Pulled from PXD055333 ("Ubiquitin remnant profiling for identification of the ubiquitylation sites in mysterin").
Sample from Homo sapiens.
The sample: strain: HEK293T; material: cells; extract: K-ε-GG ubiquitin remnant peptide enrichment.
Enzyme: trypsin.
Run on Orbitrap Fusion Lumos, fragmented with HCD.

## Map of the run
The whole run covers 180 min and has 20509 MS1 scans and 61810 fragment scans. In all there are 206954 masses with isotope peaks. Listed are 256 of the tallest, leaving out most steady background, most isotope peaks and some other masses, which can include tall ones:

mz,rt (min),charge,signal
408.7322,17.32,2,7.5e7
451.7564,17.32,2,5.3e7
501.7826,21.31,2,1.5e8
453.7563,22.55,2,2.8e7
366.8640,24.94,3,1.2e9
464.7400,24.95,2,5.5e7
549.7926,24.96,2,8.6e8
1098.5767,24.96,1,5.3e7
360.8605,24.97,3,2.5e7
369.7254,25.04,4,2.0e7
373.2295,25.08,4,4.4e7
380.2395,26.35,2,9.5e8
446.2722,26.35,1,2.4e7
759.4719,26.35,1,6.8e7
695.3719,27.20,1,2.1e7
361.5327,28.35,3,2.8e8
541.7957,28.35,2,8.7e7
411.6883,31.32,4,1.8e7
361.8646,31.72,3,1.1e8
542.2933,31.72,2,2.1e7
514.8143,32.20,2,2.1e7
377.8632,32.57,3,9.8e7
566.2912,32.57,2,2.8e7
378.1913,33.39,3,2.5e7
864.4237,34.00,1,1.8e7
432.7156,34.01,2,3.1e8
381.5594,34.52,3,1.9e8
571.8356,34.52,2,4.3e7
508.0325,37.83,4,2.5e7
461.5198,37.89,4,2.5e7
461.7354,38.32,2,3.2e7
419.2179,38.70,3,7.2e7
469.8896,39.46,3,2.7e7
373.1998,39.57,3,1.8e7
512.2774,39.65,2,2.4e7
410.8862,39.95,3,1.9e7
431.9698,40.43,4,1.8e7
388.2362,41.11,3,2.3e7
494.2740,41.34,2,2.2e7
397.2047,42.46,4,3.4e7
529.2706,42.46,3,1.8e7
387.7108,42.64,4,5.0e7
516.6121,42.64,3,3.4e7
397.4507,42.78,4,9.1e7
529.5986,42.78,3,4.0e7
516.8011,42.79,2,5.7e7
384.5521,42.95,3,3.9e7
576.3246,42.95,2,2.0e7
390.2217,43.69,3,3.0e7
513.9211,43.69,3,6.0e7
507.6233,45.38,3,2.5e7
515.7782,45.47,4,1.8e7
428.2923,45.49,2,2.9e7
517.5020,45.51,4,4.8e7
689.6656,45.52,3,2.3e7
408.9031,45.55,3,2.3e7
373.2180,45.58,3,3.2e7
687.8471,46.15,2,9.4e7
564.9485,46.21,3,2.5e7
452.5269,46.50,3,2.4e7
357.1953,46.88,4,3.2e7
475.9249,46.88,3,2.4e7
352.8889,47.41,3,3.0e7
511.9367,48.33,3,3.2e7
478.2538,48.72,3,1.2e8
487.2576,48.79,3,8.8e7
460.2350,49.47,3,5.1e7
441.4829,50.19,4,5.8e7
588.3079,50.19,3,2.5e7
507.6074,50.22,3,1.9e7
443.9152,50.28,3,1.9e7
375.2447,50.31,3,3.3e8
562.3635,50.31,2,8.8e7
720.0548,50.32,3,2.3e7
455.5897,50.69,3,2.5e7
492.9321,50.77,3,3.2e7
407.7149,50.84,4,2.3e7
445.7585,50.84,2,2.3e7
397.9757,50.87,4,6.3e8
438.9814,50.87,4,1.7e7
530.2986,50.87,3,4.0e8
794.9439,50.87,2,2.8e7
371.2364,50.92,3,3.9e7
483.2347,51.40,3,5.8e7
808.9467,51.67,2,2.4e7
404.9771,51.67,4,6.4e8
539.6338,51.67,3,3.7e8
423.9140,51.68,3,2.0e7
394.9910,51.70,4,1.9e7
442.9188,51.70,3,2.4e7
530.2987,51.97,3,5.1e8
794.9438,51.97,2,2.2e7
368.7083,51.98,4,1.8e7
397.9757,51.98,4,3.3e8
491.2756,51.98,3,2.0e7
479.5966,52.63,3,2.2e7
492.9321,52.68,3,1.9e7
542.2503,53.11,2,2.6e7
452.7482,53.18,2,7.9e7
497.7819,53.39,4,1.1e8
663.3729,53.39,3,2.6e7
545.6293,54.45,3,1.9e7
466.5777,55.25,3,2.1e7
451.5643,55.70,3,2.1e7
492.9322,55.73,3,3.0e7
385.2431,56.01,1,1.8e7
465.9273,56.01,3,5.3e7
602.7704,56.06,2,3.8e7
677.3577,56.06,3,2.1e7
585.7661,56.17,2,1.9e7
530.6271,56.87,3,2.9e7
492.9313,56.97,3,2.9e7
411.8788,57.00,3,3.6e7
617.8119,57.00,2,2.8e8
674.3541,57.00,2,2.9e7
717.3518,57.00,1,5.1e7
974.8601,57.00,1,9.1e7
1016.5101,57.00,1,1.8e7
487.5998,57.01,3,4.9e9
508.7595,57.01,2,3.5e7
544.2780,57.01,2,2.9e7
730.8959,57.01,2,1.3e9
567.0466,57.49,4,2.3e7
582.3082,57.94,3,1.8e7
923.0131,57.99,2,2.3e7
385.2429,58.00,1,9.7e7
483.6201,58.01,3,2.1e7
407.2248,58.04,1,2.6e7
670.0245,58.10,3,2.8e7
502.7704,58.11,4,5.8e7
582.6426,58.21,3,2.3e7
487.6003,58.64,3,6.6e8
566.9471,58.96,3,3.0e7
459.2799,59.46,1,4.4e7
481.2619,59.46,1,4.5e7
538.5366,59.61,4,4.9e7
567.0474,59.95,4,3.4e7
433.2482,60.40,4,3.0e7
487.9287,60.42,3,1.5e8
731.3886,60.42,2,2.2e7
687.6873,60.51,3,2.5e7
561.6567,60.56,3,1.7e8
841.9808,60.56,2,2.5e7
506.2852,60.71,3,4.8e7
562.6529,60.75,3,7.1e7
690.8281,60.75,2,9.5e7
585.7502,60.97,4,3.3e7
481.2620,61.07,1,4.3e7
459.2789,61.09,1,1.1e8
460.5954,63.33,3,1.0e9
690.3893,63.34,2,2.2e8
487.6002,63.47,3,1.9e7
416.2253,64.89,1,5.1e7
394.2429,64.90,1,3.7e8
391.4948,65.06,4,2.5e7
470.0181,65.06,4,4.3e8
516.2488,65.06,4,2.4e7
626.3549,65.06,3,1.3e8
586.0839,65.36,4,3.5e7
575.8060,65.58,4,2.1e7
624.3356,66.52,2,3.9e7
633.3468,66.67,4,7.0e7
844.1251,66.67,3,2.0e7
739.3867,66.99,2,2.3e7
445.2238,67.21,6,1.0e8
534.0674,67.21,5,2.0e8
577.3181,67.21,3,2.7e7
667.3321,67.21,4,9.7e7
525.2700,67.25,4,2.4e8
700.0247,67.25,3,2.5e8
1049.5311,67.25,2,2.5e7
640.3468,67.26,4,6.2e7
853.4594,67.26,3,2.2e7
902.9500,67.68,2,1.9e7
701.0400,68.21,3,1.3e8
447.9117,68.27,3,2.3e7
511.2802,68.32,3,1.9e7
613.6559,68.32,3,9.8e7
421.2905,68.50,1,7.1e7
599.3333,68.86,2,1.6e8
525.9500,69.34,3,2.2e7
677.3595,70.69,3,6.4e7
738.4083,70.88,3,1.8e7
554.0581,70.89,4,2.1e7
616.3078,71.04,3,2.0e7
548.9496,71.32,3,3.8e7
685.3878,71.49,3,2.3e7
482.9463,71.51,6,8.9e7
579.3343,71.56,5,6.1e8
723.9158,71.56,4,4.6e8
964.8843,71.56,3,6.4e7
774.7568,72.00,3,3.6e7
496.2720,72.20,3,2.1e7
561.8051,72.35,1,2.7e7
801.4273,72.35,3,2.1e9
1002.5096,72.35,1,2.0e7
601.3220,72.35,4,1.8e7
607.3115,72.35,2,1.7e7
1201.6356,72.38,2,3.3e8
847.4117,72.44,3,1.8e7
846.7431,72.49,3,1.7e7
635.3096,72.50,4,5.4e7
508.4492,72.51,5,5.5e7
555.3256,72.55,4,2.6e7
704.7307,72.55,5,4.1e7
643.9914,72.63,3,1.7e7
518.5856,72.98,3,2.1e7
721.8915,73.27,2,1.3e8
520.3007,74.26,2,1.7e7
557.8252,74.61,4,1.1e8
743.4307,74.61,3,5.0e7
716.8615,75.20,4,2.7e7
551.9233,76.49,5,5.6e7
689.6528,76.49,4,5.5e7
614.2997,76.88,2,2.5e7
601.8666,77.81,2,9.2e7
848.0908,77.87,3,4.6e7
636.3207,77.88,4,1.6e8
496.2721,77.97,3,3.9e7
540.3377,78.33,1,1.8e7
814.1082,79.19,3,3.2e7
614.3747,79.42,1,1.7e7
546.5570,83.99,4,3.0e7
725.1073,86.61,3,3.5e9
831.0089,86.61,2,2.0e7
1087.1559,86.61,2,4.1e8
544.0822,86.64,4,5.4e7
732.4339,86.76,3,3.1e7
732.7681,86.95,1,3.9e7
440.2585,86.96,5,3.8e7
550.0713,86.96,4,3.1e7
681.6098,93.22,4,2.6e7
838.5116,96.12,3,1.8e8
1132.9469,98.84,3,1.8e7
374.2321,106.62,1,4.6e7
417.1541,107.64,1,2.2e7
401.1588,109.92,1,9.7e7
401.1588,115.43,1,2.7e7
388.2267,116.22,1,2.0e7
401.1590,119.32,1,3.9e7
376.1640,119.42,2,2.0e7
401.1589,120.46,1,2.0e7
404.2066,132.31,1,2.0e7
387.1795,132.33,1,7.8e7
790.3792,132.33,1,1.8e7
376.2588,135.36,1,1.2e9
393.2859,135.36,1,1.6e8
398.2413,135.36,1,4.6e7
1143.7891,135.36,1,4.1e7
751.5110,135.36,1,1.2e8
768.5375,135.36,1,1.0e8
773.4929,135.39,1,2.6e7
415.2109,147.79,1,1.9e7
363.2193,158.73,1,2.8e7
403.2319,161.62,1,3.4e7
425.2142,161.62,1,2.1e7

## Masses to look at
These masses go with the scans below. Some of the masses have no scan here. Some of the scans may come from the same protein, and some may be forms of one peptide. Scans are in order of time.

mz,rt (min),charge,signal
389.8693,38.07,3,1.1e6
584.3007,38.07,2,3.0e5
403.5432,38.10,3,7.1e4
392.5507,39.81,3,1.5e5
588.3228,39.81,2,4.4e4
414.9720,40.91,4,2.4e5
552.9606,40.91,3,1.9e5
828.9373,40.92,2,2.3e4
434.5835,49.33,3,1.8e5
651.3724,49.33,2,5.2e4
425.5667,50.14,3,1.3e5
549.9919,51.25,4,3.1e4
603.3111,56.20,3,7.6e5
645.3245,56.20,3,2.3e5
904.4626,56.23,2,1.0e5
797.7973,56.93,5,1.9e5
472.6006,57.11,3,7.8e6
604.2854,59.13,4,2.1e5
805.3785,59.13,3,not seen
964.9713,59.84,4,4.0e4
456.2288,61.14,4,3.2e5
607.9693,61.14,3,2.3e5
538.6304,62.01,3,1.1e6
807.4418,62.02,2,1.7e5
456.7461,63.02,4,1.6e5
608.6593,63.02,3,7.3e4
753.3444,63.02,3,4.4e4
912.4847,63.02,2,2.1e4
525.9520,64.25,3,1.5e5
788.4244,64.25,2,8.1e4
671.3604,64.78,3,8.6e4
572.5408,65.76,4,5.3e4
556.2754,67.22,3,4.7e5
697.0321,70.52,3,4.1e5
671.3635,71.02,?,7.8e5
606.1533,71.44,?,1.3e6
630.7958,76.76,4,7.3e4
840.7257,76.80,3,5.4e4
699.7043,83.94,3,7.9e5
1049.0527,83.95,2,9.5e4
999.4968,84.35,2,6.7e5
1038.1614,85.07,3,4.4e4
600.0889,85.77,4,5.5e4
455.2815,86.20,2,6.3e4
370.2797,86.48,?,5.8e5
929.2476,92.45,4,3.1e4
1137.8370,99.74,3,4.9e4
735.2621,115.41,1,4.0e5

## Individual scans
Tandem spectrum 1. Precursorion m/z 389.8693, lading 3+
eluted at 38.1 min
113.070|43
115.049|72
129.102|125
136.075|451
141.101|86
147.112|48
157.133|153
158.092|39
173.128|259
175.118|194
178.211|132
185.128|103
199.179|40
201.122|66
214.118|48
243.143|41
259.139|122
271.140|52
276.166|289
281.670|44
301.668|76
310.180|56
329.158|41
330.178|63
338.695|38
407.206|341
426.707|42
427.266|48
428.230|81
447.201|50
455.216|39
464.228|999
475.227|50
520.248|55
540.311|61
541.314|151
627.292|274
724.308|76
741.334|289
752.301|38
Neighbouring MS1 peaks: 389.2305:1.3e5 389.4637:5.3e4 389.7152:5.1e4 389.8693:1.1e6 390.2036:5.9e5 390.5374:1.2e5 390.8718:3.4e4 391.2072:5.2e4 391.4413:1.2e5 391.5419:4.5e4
Fragment matches: 175.118 y1 | 276.166 y2 | 407.206 y3 | 464.228 y4 | 627.292 y5 | 741.334 y6 | 185.128 b2 | 427.266 b3 | 541.314 b4 | 158.092 y1-NH3 | 259.139 y2-NH3 | 447.201 y4-NH3 | 724.308 y6-NH3 | 157.133 a2 | 520.248 internal K(gg)NY | 136.075 imm(Y)
First choice: LAK(gg)NYGMTR
How sure: 0.99
Also possible: nothing close

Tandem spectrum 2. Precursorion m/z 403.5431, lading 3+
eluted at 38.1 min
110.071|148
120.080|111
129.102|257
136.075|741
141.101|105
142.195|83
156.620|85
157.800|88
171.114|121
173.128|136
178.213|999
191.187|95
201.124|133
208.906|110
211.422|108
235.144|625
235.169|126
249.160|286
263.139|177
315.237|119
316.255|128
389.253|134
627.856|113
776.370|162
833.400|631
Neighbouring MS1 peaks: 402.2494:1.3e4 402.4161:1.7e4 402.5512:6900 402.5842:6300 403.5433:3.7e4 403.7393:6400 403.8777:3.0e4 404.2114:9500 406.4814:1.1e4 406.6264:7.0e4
Fragment matches: 389.253 y2 | 776.370 y5 | 833.400 y6 | 263.139 b2 | 129.102 y1-H2O | 235.144 a2 | 171.114 internal IG | 136.075 imm(Y)
First choice: VYIGEEEK(gg)K
How sure: 0.98
Also possible: nothing close

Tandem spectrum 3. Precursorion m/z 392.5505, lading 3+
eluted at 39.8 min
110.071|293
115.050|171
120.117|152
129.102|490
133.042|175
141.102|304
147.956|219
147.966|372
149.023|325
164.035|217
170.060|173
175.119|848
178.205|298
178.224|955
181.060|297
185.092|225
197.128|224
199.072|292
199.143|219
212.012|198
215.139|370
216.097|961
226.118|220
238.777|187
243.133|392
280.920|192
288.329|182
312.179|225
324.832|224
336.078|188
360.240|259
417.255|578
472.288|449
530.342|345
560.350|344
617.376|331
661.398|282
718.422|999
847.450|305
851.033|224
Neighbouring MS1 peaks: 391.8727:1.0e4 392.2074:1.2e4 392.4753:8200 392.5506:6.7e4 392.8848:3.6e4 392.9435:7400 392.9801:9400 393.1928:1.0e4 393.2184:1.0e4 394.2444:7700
Fragment matches: 175.119 y1 | 417.255 y2 | 530.342 y3 | 617.376 y4 | 718.422 y5 | 847.450 y6 | 216.097 b2 | 199.072 b2-NH3
First choice: SQLETSLK(gg)R
How sure: 0.99
Also possible: nothing close

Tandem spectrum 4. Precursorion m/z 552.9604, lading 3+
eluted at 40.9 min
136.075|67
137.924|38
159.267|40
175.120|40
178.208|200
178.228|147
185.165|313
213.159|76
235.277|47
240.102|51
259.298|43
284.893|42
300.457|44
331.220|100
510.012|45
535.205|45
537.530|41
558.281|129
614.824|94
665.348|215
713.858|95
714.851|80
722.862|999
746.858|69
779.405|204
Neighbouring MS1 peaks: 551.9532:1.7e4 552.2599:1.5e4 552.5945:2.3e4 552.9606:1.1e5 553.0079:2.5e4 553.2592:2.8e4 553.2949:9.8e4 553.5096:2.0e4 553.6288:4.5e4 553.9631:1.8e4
Fragment matches: 175.120 y1 | 331.220 y2 | 558.281 y8²⁺ | 614.824 y9²⁺ | 665.348 y10²⁺ | 722.862 y11²⁺ | 779.405 y12²⁺ | 213.159 b2 | 713.858 y11-H2O²⁺ | 185.165 a2
First choice: VIDTIK(gg)TNPDDRR
How sure: 0.99
Also possible: nothing close

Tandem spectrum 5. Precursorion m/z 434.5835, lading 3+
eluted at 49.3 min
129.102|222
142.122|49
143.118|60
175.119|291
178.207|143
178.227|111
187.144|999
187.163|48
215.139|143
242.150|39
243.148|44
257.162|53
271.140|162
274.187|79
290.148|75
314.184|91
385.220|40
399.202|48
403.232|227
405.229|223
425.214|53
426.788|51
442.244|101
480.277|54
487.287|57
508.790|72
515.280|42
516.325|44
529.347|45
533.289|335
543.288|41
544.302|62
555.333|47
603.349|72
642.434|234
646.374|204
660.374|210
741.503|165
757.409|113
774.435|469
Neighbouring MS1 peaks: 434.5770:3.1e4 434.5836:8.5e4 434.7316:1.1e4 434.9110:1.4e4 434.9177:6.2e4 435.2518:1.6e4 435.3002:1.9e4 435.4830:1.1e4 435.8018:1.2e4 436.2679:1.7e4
Fragment matches: 175.119 y1 | 274.187 y2 | 405.229 y3 | 533.289 y4 | 646.374 y5 | 774.435 y6 | 508.790 y7²⁺ | 544.302 y8²⁺ | 215.139 b2 | 257.162 y2-NH3 | 515.280 y4-H2O | 757.409 y6-NH3 | 187.144 a2 | 242.150 internal QI | 314.184 internal AK(gg) | 442.244 internal AK(gg)Q
First choice: TIAK(gg)QIQMVR
How sure: 0.99
Also possible: nothing close

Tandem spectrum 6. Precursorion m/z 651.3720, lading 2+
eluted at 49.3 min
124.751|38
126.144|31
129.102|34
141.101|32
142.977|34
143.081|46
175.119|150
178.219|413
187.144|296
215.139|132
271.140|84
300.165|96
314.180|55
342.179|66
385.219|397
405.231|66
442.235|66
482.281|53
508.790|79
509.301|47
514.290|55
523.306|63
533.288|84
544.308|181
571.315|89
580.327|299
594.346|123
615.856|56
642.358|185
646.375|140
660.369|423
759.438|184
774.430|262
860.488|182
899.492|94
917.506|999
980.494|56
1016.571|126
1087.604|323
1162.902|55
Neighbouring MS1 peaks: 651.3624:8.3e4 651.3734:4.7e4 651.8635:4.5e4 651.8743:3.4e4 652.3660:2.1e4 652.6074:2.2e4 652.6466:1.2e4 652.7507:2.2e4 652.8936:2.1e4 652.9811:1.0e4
The same neutral mass as scan 5, at another charge and at about the same time. Shared peaks include that scan's b2, y1, y3, y4, y5, y6, y7²⁺ and y8²⁺.
Fragment matches: 175.119 y1 | 405.231 y3 | 533.288 y4 | 646.375 y5 | 774.430 y6 | 1016.571 y7 | 508.790 y7²⁺ | 1087.604 y8 | 544.308 y8²⁺ | 215.139 b2 | 187.144 a2 | 642.358 precursor-H2O²⁺
First choice: TIAK(gg)QIQMVR
How sure: 0.99
Also possible: nothing close

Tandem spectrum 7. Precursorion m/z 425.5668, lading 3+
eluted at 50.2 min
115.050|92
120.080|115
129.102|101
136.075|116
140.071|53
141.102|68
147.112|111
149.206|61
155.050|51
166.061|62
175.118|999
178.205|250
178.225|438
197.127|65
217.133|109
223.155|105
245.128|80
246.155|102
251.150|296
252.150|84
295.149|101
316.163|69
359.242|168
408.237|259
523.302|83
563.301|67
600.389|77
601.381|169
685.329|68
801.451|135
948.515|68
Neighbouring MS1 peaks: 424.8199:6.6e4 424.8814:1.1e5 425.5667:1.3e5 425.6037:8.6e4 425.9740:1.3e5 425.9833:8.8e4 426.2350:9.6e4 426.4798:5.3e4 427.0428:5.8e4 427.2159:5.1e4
Fragment matches: 175.118 y1 | 246.155 y2 | 359.242 y3 | 601.381 y4 | 801.451 y6 | 948.515 y7 | 523.302 y8²⁺ | 316.163 internal PFA | 120.080 imm(F)
First choice: QTPFAEK(gg)LAR
How sure: 0.99
Also possible: nothing close

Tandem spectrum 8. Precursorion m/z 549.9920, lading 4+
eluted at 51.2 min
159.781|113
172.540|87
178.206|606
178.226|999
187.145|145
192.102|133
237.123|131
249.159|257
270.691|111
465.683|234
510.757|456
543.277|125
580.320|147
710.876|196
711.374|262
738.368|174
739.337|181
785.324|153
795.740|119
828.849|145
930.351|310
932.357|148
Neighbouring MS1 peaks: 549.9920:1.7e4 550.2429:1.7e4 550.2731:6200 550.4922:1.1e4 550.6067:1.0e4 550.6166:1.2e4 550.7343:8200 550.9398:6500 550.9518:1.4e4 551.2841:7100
Fragment matches: 930.351 y7 | 465.683 y7²⁺ | 785.324 y12²⁺ | 828.849 y13²⁺ | 237.123 a2
First choice: YTIYSPK(gg)DGQPC(cam)MDHDR
How sure: 0.60
Also possible: nothing close

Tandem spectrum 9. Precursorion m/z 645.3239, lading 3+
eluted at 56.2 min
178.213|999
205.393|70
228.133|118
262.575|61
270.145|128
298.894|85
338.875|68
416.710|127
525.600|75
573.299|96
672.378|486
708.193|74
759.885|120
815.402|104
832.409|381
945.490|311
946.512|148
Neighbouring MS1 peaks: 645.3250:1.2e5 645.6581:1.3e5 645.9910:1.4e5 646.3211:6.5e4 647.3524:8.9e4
Fragment matches: 672.378 y5 | 832.409 y6 | 416.710 y6²⁺ | 945.490 y7 | 573.299 y9²⁺ | 759.885 y12²⁺ | 815.402 y13-NH3²⁺ | 270.145 b3-H2O | 228.133 internal VQ
First choice: STVQVC(cam)NSILC(cam)PK(gg)TGR
How sure: 0.90
Also possible: nothing close

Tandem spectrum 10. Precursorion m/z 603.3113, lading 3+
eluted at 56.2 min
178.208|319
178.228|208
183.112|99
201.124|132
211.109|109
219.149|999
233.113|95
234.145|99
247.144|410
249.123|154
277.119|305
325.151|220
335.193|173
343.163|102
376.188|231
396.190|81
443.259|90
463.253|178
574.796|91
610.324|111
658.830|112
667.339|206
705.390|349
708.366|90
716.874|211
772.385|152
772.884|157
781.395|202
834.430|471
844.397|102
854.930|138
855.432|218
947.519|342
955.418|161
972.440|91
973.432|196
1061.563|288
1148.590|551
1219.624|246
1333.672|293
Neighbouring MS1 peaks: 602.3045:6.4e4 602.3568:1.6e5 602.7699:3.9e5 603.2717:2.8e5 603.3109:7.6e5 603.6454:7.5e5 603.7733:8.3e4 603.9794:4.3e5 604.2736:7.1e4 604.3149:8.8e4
Fragment matches: 234.145 y2 | 335.193 y3 | 463.253 y4 | 705.390 y5 | 834.430 y6 | 947.519 y7 | 1061.563 y8 | 1148.590 y9 | 574.796 y9²⁺ | 1219.624 y10 | 610.324 y10²⁺ | 1333.672 y11 | 667.339 y11²⁺ | 716.874 y12²⁺ | 781.395 y13²⁺ | 854.930 y14²⁺ | 247.144 b2 | 376.188 b3 | 658.830 y11-NH3²⁺ | 708.366 y12-NH3²⁺ | 772.385 y13-H2O²⁺ | 772.884 y13-NH3²⁺ | 219.149 a2 | 249.123 internal FE-CO | 277.119 internal FE | 325.151 internal EVN-H2O | 343.163 internal EVN | 855.432 y14²⁺+i
First choice: VFEVNASNLEK(gg)QTSK
How sure: 0.99
Also possible: nothing close

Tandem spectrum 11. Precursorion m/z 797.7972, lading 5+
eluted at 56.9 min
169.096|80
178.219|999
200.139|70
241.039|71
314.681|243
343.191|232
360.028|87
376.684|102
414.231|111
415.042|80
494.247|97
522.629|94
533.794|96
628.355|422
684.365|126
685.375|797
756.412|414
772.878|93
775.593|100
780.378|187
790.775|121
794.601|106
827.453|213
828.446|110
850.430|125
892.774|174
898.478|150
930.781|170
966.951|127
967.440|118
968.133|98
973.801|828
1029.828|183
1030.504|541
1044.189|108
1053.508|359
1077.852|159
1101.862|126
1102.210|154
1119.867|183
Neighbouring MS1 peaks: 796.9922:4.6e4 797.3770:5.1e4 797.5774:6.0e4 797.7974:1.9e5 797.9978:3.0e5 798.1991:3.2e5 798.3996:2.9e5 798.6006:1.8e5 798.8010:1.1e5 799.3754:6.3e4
Fragment matches: 628.355 y5 | 314.681 y5²⁺ | 685.375 y6 | 343.191 y6²⁺ | 756.412 y7 | 827.453 y8 | 414.231 y8²⁺ | 898.478 y9 | 533.794 y11²⁺ | 200.139 b2 | 684.365 b8 | 494.247 b11²⁺ | 930.781 b28³⁺ | 973.801 b29³⁺ | 1029.828 b31³⁺ | 1053.508 b32³⁺ | 1119.867 b35³⁺ | 169.096 internal PA
First choice: KAEAAAAAMATPARPGEAEDAAERPLQDEPAAAAGPGK(gg)GR
How sure: 0.90
Also possible: nothing close

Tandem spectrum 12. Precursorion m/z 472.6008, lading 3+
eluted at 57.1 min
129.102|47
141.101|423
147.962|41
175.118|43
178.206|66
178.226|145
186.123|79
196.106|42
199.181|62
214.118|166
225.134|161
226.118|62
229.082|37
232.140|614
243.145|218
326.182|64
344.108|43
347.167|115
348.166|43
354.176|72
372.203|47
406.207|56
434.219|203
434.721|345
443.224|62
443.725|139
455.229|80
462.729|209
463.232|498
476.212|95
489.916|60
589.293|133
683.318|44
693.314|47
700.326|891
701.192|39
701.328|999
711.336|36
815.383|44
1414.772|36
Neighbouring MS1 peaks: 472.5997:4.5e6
Fragment matches: no assignments
First choice: no confident match

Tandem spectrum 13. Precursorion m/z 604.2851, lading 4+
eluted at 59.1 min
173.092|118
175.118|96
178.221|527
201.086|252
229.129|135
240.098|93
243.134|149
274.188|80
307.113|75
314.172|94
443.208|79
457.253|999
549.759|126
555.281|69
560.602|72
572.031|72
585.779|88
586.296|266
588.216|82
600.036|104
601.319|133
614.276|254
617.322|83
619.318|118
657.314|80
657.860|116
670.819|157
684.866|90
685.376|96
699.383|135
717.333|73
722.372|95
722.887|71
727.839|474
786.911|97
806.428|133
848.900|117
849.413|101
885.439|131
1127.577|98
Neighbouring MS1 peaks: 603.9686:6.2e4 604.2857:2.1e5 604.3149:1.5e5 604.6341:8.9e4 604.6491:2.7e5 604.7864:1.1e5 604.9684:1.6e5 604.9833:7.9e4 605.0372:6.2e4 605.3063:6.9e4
Fragment matches: 175.118 y1 | 549.759 y8²⁺ | 614.276 y9²⁺ | 670.819 y10²⁺ | 727.839 y11²⁺ | 657.314 y14³⁺ | 585.779 b9-NH3²⁺
First choice: QTSQC(cam)LK(gg)NLETFC(cam)EETRR
How sure: 0.90
Also possible: nothing close

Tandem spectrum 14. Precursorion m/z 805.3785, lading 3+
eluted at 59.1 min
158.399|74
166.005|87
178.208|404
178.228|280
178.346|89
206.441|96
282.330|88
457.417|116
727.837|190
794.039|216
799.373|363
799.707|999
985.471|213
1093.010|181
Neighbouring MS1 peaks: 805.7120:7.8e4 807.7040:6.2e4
Fragment matches: 727.837 y11²⁺ | 985.471 y14²⁺ | 1093.010 y16²⁺ | 799.373 precursor-H2O³⁺ | 799.707 precursor-NH3³⁺
First choice: QTSQC(cam)LK(gg)NLETFC(cam)EETRR
How sure: 0.60
Also possible: nothing close

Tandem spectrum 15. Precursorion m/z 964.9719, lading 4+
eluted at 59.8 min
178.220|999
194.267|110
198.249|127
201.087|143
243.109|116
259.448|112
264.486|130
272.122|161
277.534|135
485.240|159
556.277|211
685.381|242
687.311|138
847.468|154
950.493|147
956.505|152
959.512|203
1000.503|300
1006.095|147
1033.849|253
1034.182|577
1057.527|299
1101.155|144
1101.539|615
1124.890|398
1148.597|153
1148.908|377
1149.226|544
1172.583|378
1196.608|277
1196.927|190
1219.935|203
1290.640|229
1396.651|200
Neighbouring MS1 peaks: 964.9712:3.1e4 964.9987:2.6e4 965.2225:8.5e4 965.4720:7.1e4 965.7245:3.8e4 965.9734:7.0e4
Fragment matches: 685.381 y6 | 1033.849 y30³⁺ | 1057.527 y31³⁺ | 1124.890 y33³⁺ | 201.087 b2 | 272.122 b3 | 485.240 b6 | 556.277 b7 | 687.311 b8 | 1034.182 y30³⁺+i
First choice: AEAAAAAMATPARPGEAEDAAERPLQDEPAAAAGPGK(gg)GR
How sure: 0.60
Also possible: nothing close

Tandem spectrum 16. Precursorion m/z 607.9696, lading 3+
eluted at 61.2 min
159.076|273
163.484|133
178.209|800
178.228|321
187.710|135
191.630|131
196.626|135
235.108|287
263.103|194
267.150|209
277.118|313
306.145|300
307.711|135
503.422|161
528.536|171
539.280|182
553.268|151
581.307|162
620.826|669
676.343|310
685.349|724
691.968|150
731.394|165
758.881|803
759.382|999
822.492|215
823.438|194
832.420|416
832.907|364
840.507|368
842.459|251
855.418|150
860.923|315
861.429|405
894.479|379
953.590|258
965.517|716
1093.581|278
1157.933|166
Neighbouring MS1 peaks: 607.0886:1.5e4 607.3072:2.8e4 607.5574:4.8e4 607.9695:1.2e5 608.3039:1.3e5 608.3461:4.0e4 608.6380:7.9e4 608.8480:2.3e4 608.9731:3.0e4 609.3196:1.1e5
Fragment matches: 581.307 y4 | 823.438 y5 | 894.479 y6 | 965.517 y7 | 1093.581 y8 | 620.826 y9²⁺ | 685.349 y10²⁺ | 758.881 y11²⁺ | 832.420 y12²⁺ | 860.923 y13²⁺ | 159.076 b2 | 306.145 b3 | 676.343 y10-H2O²⁺ | 277.118 internal FE | 759.382 y11²⁺+i | 861.429 y13²⁺+i
First choice: TGFFEFQAAK(gg)DKYR
How sure: 0.95
Also possible: TGFFEFQAAKDK(gg)YR, 0.05
Localization is not certain.

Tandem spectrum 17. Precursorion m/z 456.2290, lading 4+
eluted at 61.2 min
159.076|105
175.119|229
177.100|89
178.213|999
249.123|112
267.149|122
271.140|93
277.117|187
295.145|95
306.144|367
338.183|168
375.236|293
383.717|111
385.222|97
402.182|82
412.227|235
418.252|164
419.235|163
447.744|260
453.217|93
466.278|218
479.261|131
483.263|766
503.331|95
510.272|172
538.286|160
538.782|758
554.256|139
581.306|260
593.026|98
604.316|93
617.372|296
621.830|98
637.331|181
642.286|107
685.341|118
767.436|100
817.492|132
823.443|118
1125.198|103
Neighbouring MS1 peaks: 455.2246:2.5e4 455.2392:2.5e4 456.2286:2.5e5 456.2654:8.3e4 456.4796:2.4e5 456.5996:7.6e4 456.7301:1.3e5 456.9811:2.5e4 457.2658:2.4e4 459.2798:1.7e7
Same neutral mass as scan 16, in a different charge state and at about the same time. The peaks in common include scan 16's b2, b3, y4, y5 and y10²⁺.
Fragment matches: 175.119 y1 | 338.183 y2 | 466.278 y3 | 581.306 y4 | 823.443 y5 | 412.227 y5²⁺ | 447.744 y6²⁺ | 483.263 y7²⁺ | 685.341 y10²⁺ | 159.076 b2 | 306.144 b3 | 453.217 b4 | 538.286 y8-H2O²⁺ | 538.782 y8-NH3²⁺ | 249.123 internal FE-CO | 267.149 internal FF-CO | 271.140 internal QAA | 277.117 internal FE | 295.145 internal FF | 385.222 internal AAK(gg)
First choice: TGFFEFQAAK(gg)DKYR
How sure: 0.99
Also possible: nothing close

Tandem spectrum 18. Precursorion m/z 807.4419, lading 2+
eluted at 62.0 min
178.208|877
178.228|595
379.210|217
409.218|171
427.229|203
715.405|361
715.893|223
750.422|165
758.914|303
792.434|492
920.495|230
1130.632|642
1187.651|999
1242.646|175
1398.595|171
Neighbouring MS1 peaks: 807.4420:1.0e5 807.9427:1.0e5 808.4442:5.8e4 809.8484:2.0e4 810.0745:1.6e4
Fragment matches: 379.210 y3 | 792.434 y7 | 920.495 y8 | 1130.632 y10 | 1187.651 y11 | 715.405 y12²⁺ | 758.914 y13²⁺ | 427.229 b3 | 409.218 b3-H2O
First choice: PSK(gg)GPLQSVQVFGR
How sure: 0.99
Also possible: nothing close

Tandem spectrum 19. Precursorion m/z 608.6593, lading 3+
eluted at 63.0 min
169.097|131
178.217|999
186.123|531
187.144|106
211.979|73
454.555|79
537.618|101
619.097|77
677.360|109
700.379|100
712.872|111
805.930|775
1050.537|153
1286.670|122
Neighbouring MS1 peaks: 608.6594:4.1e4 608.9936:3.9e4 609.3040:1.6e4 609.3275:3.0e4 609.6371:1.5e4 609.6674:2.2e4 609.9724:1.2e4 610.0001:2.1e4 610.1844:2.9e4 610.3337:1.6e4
Fragment matches: 677.360 y6 | 1050.537 y8 | 1286.670 y10 | 700.379 y11²⁺ | 805.930 y13²⁺ | 537.618 y13³⁺ | 186.123 a2
First choice: NVPNLHVMK(gg)AMQSLK
How sure: 0.90
Also possible: nothing close

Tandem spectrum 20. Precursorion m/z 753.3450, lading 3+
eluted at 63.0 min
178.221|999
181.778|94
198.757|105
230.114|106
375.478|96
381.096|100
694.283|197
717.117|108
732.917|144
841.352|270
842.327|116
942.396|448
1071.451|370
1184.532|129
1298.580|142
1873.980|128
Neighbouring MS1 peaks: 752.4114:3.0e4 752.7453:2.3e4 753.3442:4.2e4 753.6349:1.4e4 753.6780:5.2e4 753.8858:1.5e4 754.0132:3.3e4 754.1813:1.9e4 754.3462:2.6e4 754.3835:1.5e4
Fragment matches: 694.283 y5 | 841.352 y6 | 942.396 y7 | 1071.451 y8 | 1184.532 y9 | 1298.580 y10 | 230.114 b2
First choice: QTSQC(cam)LK(gg)NLETFC(cam)EETR
How sure: 0.90
Also possible: nothing close

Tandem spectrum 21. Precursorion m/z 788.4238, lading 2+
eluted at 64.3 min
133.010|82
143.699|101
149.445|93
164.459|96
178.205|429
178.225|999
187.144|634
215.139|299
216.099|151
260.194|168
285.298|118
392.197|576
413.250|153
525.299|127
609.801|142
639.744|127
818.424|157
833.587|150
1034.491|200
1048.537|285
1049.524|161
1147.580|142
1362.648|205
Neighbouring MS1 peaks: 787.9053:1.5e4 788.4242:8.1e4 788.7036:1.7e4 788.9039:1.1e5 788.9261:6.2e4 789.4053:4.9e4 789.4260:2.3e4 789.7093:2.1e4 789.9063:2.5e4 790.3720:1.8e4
Fragment matches: 260.194 y2 | 818.424 y7 | 1048.537 y9 | 215.139 b2 | 187.144 a2
First choice: TLAK(gg)MVESQDVKI
How sure: 0.90
Also possible: nothing close

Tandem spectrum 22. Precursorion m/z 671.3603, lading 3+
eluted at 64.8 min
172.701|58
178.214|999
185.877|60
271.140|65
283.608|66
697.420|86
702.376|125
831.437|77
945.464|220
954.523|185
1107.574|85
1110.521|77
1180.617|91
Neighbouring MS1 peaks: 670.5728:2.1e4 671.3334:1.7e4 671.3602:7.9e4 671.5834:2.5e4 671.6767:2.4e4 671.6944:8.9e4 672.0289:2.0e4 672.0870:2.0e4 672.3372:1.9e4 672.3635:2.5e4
Fragment matches: 702.376 y6 | 945.464 y8 | 697.420 b5 | 954.523 b7
First choice: IK(gg)VLEEQINEGEQQLK
How sure: 0.90
Also possible: nothing close

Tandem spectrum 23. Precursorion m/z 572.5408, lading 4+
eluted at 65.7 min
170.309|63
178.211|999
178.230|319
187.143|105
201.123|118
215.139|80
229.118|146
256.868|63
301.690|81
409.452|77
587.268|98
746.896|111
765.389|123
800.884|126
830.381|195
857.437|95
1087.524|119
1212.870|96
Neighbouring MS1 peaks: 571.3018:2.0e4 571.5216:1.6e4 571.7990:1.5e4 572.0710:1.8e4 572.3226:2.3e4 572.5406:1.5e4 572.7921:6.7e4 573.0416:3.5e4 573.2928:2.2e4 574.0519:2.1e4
Fragment matches: 587.268 y5 | 830.381 y8 | 1087.524 y11 | 800.884 y15²⁺ | 857.437 y16²⁺ | 229.118 b2 | 201.123 a2
First choice: VEMTIIAAK(gg)EGTVGSVDGHMK
How sure: 0.90
Also possible: nothing close

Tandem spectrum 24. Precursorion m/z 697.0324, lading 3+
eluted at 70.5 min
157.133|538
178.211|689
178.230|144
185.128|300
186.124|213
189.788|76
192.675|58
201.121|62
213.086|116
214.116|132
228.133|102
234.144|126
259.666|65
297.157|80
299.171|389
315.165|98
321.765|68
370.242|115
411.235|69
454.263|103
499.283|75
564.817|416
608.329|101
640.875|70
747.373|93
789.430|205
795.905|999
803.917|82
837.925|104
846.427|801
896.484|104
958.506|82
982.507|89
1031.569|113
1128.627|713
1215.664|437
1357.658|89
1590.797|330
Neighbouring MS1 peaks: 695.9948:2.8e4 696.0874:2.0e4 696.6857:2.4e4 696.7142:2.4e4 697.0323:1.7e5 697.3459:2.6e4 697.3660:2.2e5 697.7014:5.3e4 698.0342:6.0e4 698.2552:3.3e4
Fragment matches: 234.144 y2 | 789.430 y7 | 1031.569 y8 | 1128.627 y9 | 564.817 y9²⁺ | 1215.664 y10 | 608.329 y10²⁺ | 747.373 y12²⁺ | 1590.797 y13 | 795.905 y13²⁺ | 846.427 y14²⁺ | 185.128 b2 | 299.171 b3 | 499.283 b5 | 837.925 y14-NH3²⁺ | 157.133 a2 | 186.124 internal NV-CO | 201.121 internal VT | 213.086 internal PD | 214.116 internal NV | 228.133 internal LN | 297.157 internal NVT-H2O | 315.165 internal NVT | 411.235 internal PK(gg)A
First choice: ALNVTPDYSPK(gg)AEELLSK
How sure: 0.99
Also possible: nothing close

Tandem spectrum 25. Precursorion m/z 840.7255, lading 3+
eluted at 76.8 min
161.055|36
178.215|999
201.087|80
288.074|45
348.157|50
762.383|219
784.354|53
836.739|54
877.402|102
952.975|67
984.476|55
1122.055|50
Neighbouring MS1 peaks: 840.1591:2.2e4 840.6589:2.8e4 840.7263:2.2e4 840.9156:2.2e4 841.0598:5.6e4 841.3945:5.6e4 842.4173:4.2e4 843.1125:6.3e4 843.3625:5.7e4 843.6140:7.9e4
Fragment matches: 762.383 y6 | 877.402 y7 | 201.087 b2 | 348.157 b3
First choice: AEFVWHK(gg)LSADNMDPDFVER
How sure: 0.60
Also possible: nothing close

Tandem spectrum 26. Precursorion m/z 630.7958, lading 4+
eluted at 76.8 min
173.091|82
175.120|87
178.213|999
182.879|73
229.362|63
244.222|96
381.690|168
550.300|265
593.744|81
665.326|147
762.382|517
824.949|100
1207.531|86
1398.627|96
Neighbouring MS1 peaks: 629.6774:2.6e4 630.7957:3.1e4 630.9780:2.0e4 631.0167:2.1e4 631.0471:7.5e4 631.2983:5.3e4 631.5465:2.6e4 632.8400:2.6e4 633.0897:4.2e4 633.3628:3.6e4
Fragment matches: 175.120 y1 | 550.300 y4 | 665.326 y5 | 762.382 y6 | 381.690 y6²⁺ | 173.091 a2
First choice: AEFVWHK(gg)LSADNMDPDFVER
How sure: 0.60
Also possible: nothing close

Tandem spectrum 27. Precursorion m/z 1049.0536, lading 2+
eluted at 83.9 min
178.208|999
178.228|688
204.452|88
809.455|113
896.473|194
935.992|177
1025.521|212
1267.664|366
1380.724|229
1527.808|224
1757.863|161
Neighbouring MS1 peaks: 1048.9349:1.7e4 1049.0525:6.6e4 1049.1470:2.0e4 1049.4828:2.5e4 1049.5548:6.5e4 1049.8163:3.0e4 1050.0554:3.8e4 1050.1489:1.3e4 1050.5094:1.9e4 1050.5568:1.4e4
Fragment matches: 809.455 y7 | 896.473 y8 | 1025.521 y9 | 1267.664 y10 | 1380.724 y11 | 1527.808 y12
First choice: LNLGGDFIK(gg)ESTATTFLR
How sure: 0.90
Also possible: nothing close

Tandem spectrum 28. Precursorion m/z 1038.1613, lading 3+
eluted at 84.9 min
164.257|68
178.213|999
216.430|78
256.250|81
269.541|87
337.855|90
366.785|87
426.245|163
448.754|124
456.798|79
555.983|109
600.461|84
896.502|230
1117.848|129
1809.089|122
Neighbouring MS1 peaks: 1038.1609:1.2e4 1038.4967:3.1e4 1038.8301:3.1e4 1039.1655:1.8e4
Fragment matches: 426.245 y4 | 896.502 y8 | 448.754 y8²⁺
First choice: WSPAYSFSSDSPLDSSPK(gg)YPPLYPPGR
How sure: 0.60
Also possible: nothing close

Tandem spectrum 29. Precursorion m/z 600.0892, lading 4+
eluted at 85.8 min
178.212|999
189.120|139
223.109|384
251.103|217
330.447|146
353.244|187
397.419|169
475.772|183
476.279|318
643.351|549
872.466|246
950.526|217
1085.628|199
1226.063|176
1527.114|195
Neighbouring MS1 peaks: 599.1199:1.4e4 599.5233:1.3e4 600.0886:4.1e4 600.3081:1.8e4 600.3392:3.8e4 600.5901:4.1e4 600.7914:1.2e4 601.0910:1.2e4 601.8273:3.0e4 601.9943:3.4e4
Fragment matches: 643.351 y4 | 950.526 y7 | 475.772 y7²⁺ | 251.103 b2 | 223.109 a2
First choice: SYLLVYYPHIVVPPLPEK(gg)R
How sure: 0.60
Also possible: nothing close

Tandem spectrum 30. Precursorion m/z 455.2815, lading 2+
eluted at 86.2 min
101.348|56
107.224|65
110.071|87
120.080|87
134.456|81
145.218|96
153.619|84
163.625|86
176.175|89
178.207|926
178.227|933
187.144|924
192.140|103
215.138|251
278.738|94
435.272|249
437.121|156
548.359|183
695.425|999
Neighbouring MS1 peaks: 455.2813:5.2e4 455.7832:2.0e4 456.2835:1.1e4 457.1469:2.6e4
Fragment matches: 435.272 y3 | 548.359 y4 | 695.425 y5 | 215.138 b2 | 187.144 a2 | 120.080 imm(F)
First choice: TLFILFR
How sure: 0.98
Also possible: nothing close

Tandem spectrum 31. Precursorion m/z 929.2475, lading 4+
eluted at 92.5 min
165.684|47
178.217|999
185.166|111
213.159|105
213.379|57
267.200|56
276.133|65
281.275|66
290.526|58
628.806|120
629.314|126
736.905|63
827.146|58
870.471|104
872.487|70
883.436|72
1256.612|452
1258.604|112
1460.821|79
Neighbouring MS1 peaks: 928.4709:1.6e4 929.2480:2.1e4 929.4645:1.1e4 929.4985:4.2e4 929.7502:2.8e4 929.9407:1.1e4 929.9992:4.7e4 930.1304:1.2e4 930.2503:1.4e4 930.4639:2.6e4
Fragment matches: 870.471 y8 | 1256.612 y12 | 628.806 y12²⁺ | 213.159 b2 | 185.166 a2
First choice: VIYVLPMLTIKEDK(gg)GTGVVTSVPSDSPDDIAALR
How sure: 0.30
Also possible: VIYVLPMLTIK(gg)EDKGTGVVTSVPSDSPDDIAALR, 0.30
Localization is not certain.

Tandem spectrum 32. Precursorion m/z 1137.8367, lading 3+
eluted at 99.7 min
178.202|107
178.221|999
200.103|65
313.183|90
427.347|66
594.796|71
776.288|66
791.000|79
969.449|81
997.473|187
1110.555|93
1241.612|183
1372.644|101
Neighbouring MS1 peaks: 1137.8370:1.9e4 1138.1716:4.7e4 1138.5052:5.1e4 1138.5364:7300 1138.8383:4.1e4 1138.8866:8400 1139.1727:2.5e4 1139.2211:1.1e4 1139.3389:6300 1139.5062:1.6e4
Fragment matches: 997.473 y7 | 1110.555 y8 | 1241.612 y9 | 1372.644 y10 | 200.103 b2 | 313.183 b3
First choice: QALVNC(cam)NWSSFNDETC(cam)LMMINMFDK(gg)TK
How sure: 0.60
Also possible: nothing close

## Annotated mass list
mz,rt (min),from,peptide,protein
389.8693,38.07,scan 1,LAK(gg)NYGMTR,TOLLIP
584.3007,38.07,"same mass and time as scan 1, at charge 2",LAK(gg)NYGMTR,TOLLIP
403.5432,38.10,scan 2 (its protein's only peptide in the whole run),VYIGEEEK(gg)K,PIP4K2C (rests on one peptide)
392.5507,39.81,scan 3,SQLETSLK(gg)R,AKR7A2 (or a close relative)
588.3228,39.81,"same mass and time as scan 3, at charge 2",SQLETSLK(gg)R,AKR7A2 (or a close relative)
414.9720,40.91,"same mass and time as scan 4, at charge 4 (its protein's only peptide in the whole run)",VIDTIK(gg)TNPDDRR,TYMS (rests on one peptide)
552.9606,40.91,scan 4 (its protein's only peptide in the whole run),VIDTIK(gg)TNPDDRR,TYMS (rests on one peptide)
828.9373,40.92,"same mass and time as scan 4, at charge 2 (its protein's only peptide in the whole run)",VIDTIK(gg)TNPDDRR,TYMS (rests on one peptide)
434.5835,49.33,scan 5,TIAK(gg)QIQMVR,BMPR1A
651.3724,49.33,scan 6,TIAK(gg)QIQMVR,BMPR1A
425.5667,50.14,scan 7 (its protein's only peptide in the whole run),QTPFAEK(gg)LAR,MADD (rests on one peptide)
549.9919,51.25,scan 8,YTIYSPK(gg)DGQPC(cam)MDHDR (uncertain),"LARS1, if the peptide is right"
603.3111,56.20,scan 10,VFEVNASNLEK(gg)QTSK,LARS1
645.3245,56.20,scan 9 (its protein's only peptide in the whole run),STVQVC(cam)NSILC(cam)PK(gg)TGR,TEFM (rests on one peptide)
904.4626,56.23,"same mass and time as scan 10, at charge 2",VFEVNASNLEK(gg)QTSK,LARS1
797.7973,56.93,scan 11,KAEAAAAAMATPARPGEAEDAAERPLQDEPAAAAGPGK(gg)GR,ZCCHC3
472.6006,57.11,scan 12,no label,-
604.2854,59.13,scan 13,QTSQC(cam)LK(gg)NLETFC(cam)EETRR,LARS1
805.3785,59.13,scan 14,QTSQC(cam)LK(gg)NLETFC(cam)EETRR (uncertain),"LARS1, if the peptide is right"
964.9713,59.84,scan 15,AEAAAAAMATPARPGEAEDAAERPLQDEPAAAAGPGK(gg)GR (uncertain),"ZCCHC3, if the peptide is right"
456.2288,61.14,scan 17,TGFFEFQAAK(gg)DKYR,LARS1
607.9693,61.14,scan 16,TGFFEFQAAK(gg)DKYR (site uncertain),LARS1
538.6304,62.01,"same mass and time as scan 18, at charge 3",PSK(gg)GPLQSVQVFGR,RPS16
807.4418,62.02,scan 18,PSK(gg)GPLQSVQVFGR,RPS16
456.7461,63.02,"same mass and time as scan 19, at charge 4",NVPNLHVMK(gg)AMQSLK,RPS10 (or a close relative)
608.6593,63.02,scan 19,NVPNLHVMK(gg)AMQSLK,RPS10 (or a close relative)
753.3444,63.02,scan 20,QTSQC(cam)LK(gg)NLETFC(cam)EETR,LARS1
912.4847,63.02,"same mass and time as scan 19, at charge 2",NVPNLHVMK(gg)AMQSLK,RPS10 (or a close relative)
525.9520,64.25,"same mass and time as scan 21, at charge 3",TLAK(gg)MVESQDVKI,BMPR1A
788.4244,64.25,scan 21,TLAK(gg)MVESQDVKI,BMPR1A
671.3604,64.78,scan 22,IK(gg)VLEEQINEGEQQLK,SNX4
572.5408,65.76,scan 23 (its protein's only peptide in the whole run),VEMTIIAAK(gg)EGTVGSVDGHMK,POLR3F (rests on one peptide)
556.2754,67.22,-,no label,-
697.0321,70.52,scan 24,ALNVTPDYSPK(gg)AEELLSK,TTC5
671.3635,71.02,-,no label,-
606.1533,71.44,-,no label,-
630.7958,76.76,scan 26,AEFVWHK(gg)LSADNMDPDFVER (uncertain),"SNX4, if the peptide is right"
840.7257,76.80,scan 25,AEFVWHK(gg)LSADNMDPDFVER (uncertain),"SNX4, if the peptide is right"
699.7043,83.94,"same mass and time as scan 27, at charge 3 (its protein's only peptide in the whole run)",LNLGGDFIK(gg)ESTATTFLR,YIPF4 (rests on one peptide)
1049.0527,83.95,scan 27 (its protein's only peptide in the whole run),LNLGGDFIK(gg)ESTATTFLR,YIPF4 (rests on one peptide)
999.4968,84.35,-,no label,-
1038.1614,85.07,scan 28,WSPAYSFSSDSPLDSSPK(gg)YPPLYPPGR (uncertain),"DAGLB, if the peptide is right"
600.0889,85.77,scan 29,SYLLVYYPHIVVPPLPEK(gg)R (uncertain),"SNX4, if the peptide is right"
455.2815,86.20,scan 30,TLFILFR,ZCCHC3
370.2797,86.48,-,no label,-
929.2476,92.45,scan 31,VIYVLPMLTIKEDK(gg)GTGVVTSVPSDSPDDIAALR (only a guess),"LARS1, if the peptide is right"
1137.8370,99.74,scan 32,QALVNC(cam)NWSSFNDETC(cam)LMMINMFDK(gg)TK (uncertain),"PEF1, if the peptide is right"
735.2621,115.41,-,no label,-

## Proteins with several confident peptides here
- Scans 5, 6 and 21: 2 peptides of Bone morphogenetic protein receptor type-1A (BMPR1A, P36894). These scans cover residues 229-238 and 520-532 of its 532 residues.
- Scans 10, 13, 16, 17 and 20: 4 peptides of Leucine--tRNA ligase, cytoplasmic (LARS1, Q9P2J5). These scans cover residues 29-43, 542-559 and 823-836 of its 1176 residues. Scans 8, 14 and 31 may belong here too.
- Scans 11 and 30: 2 peptides of Zinc finger CCHC domain-containing protein 3 (ZCCHC3, Q9NUD5). These scans cover residues 125-164 and 254-260 of its 403 residues. Scan 15 may belong here too.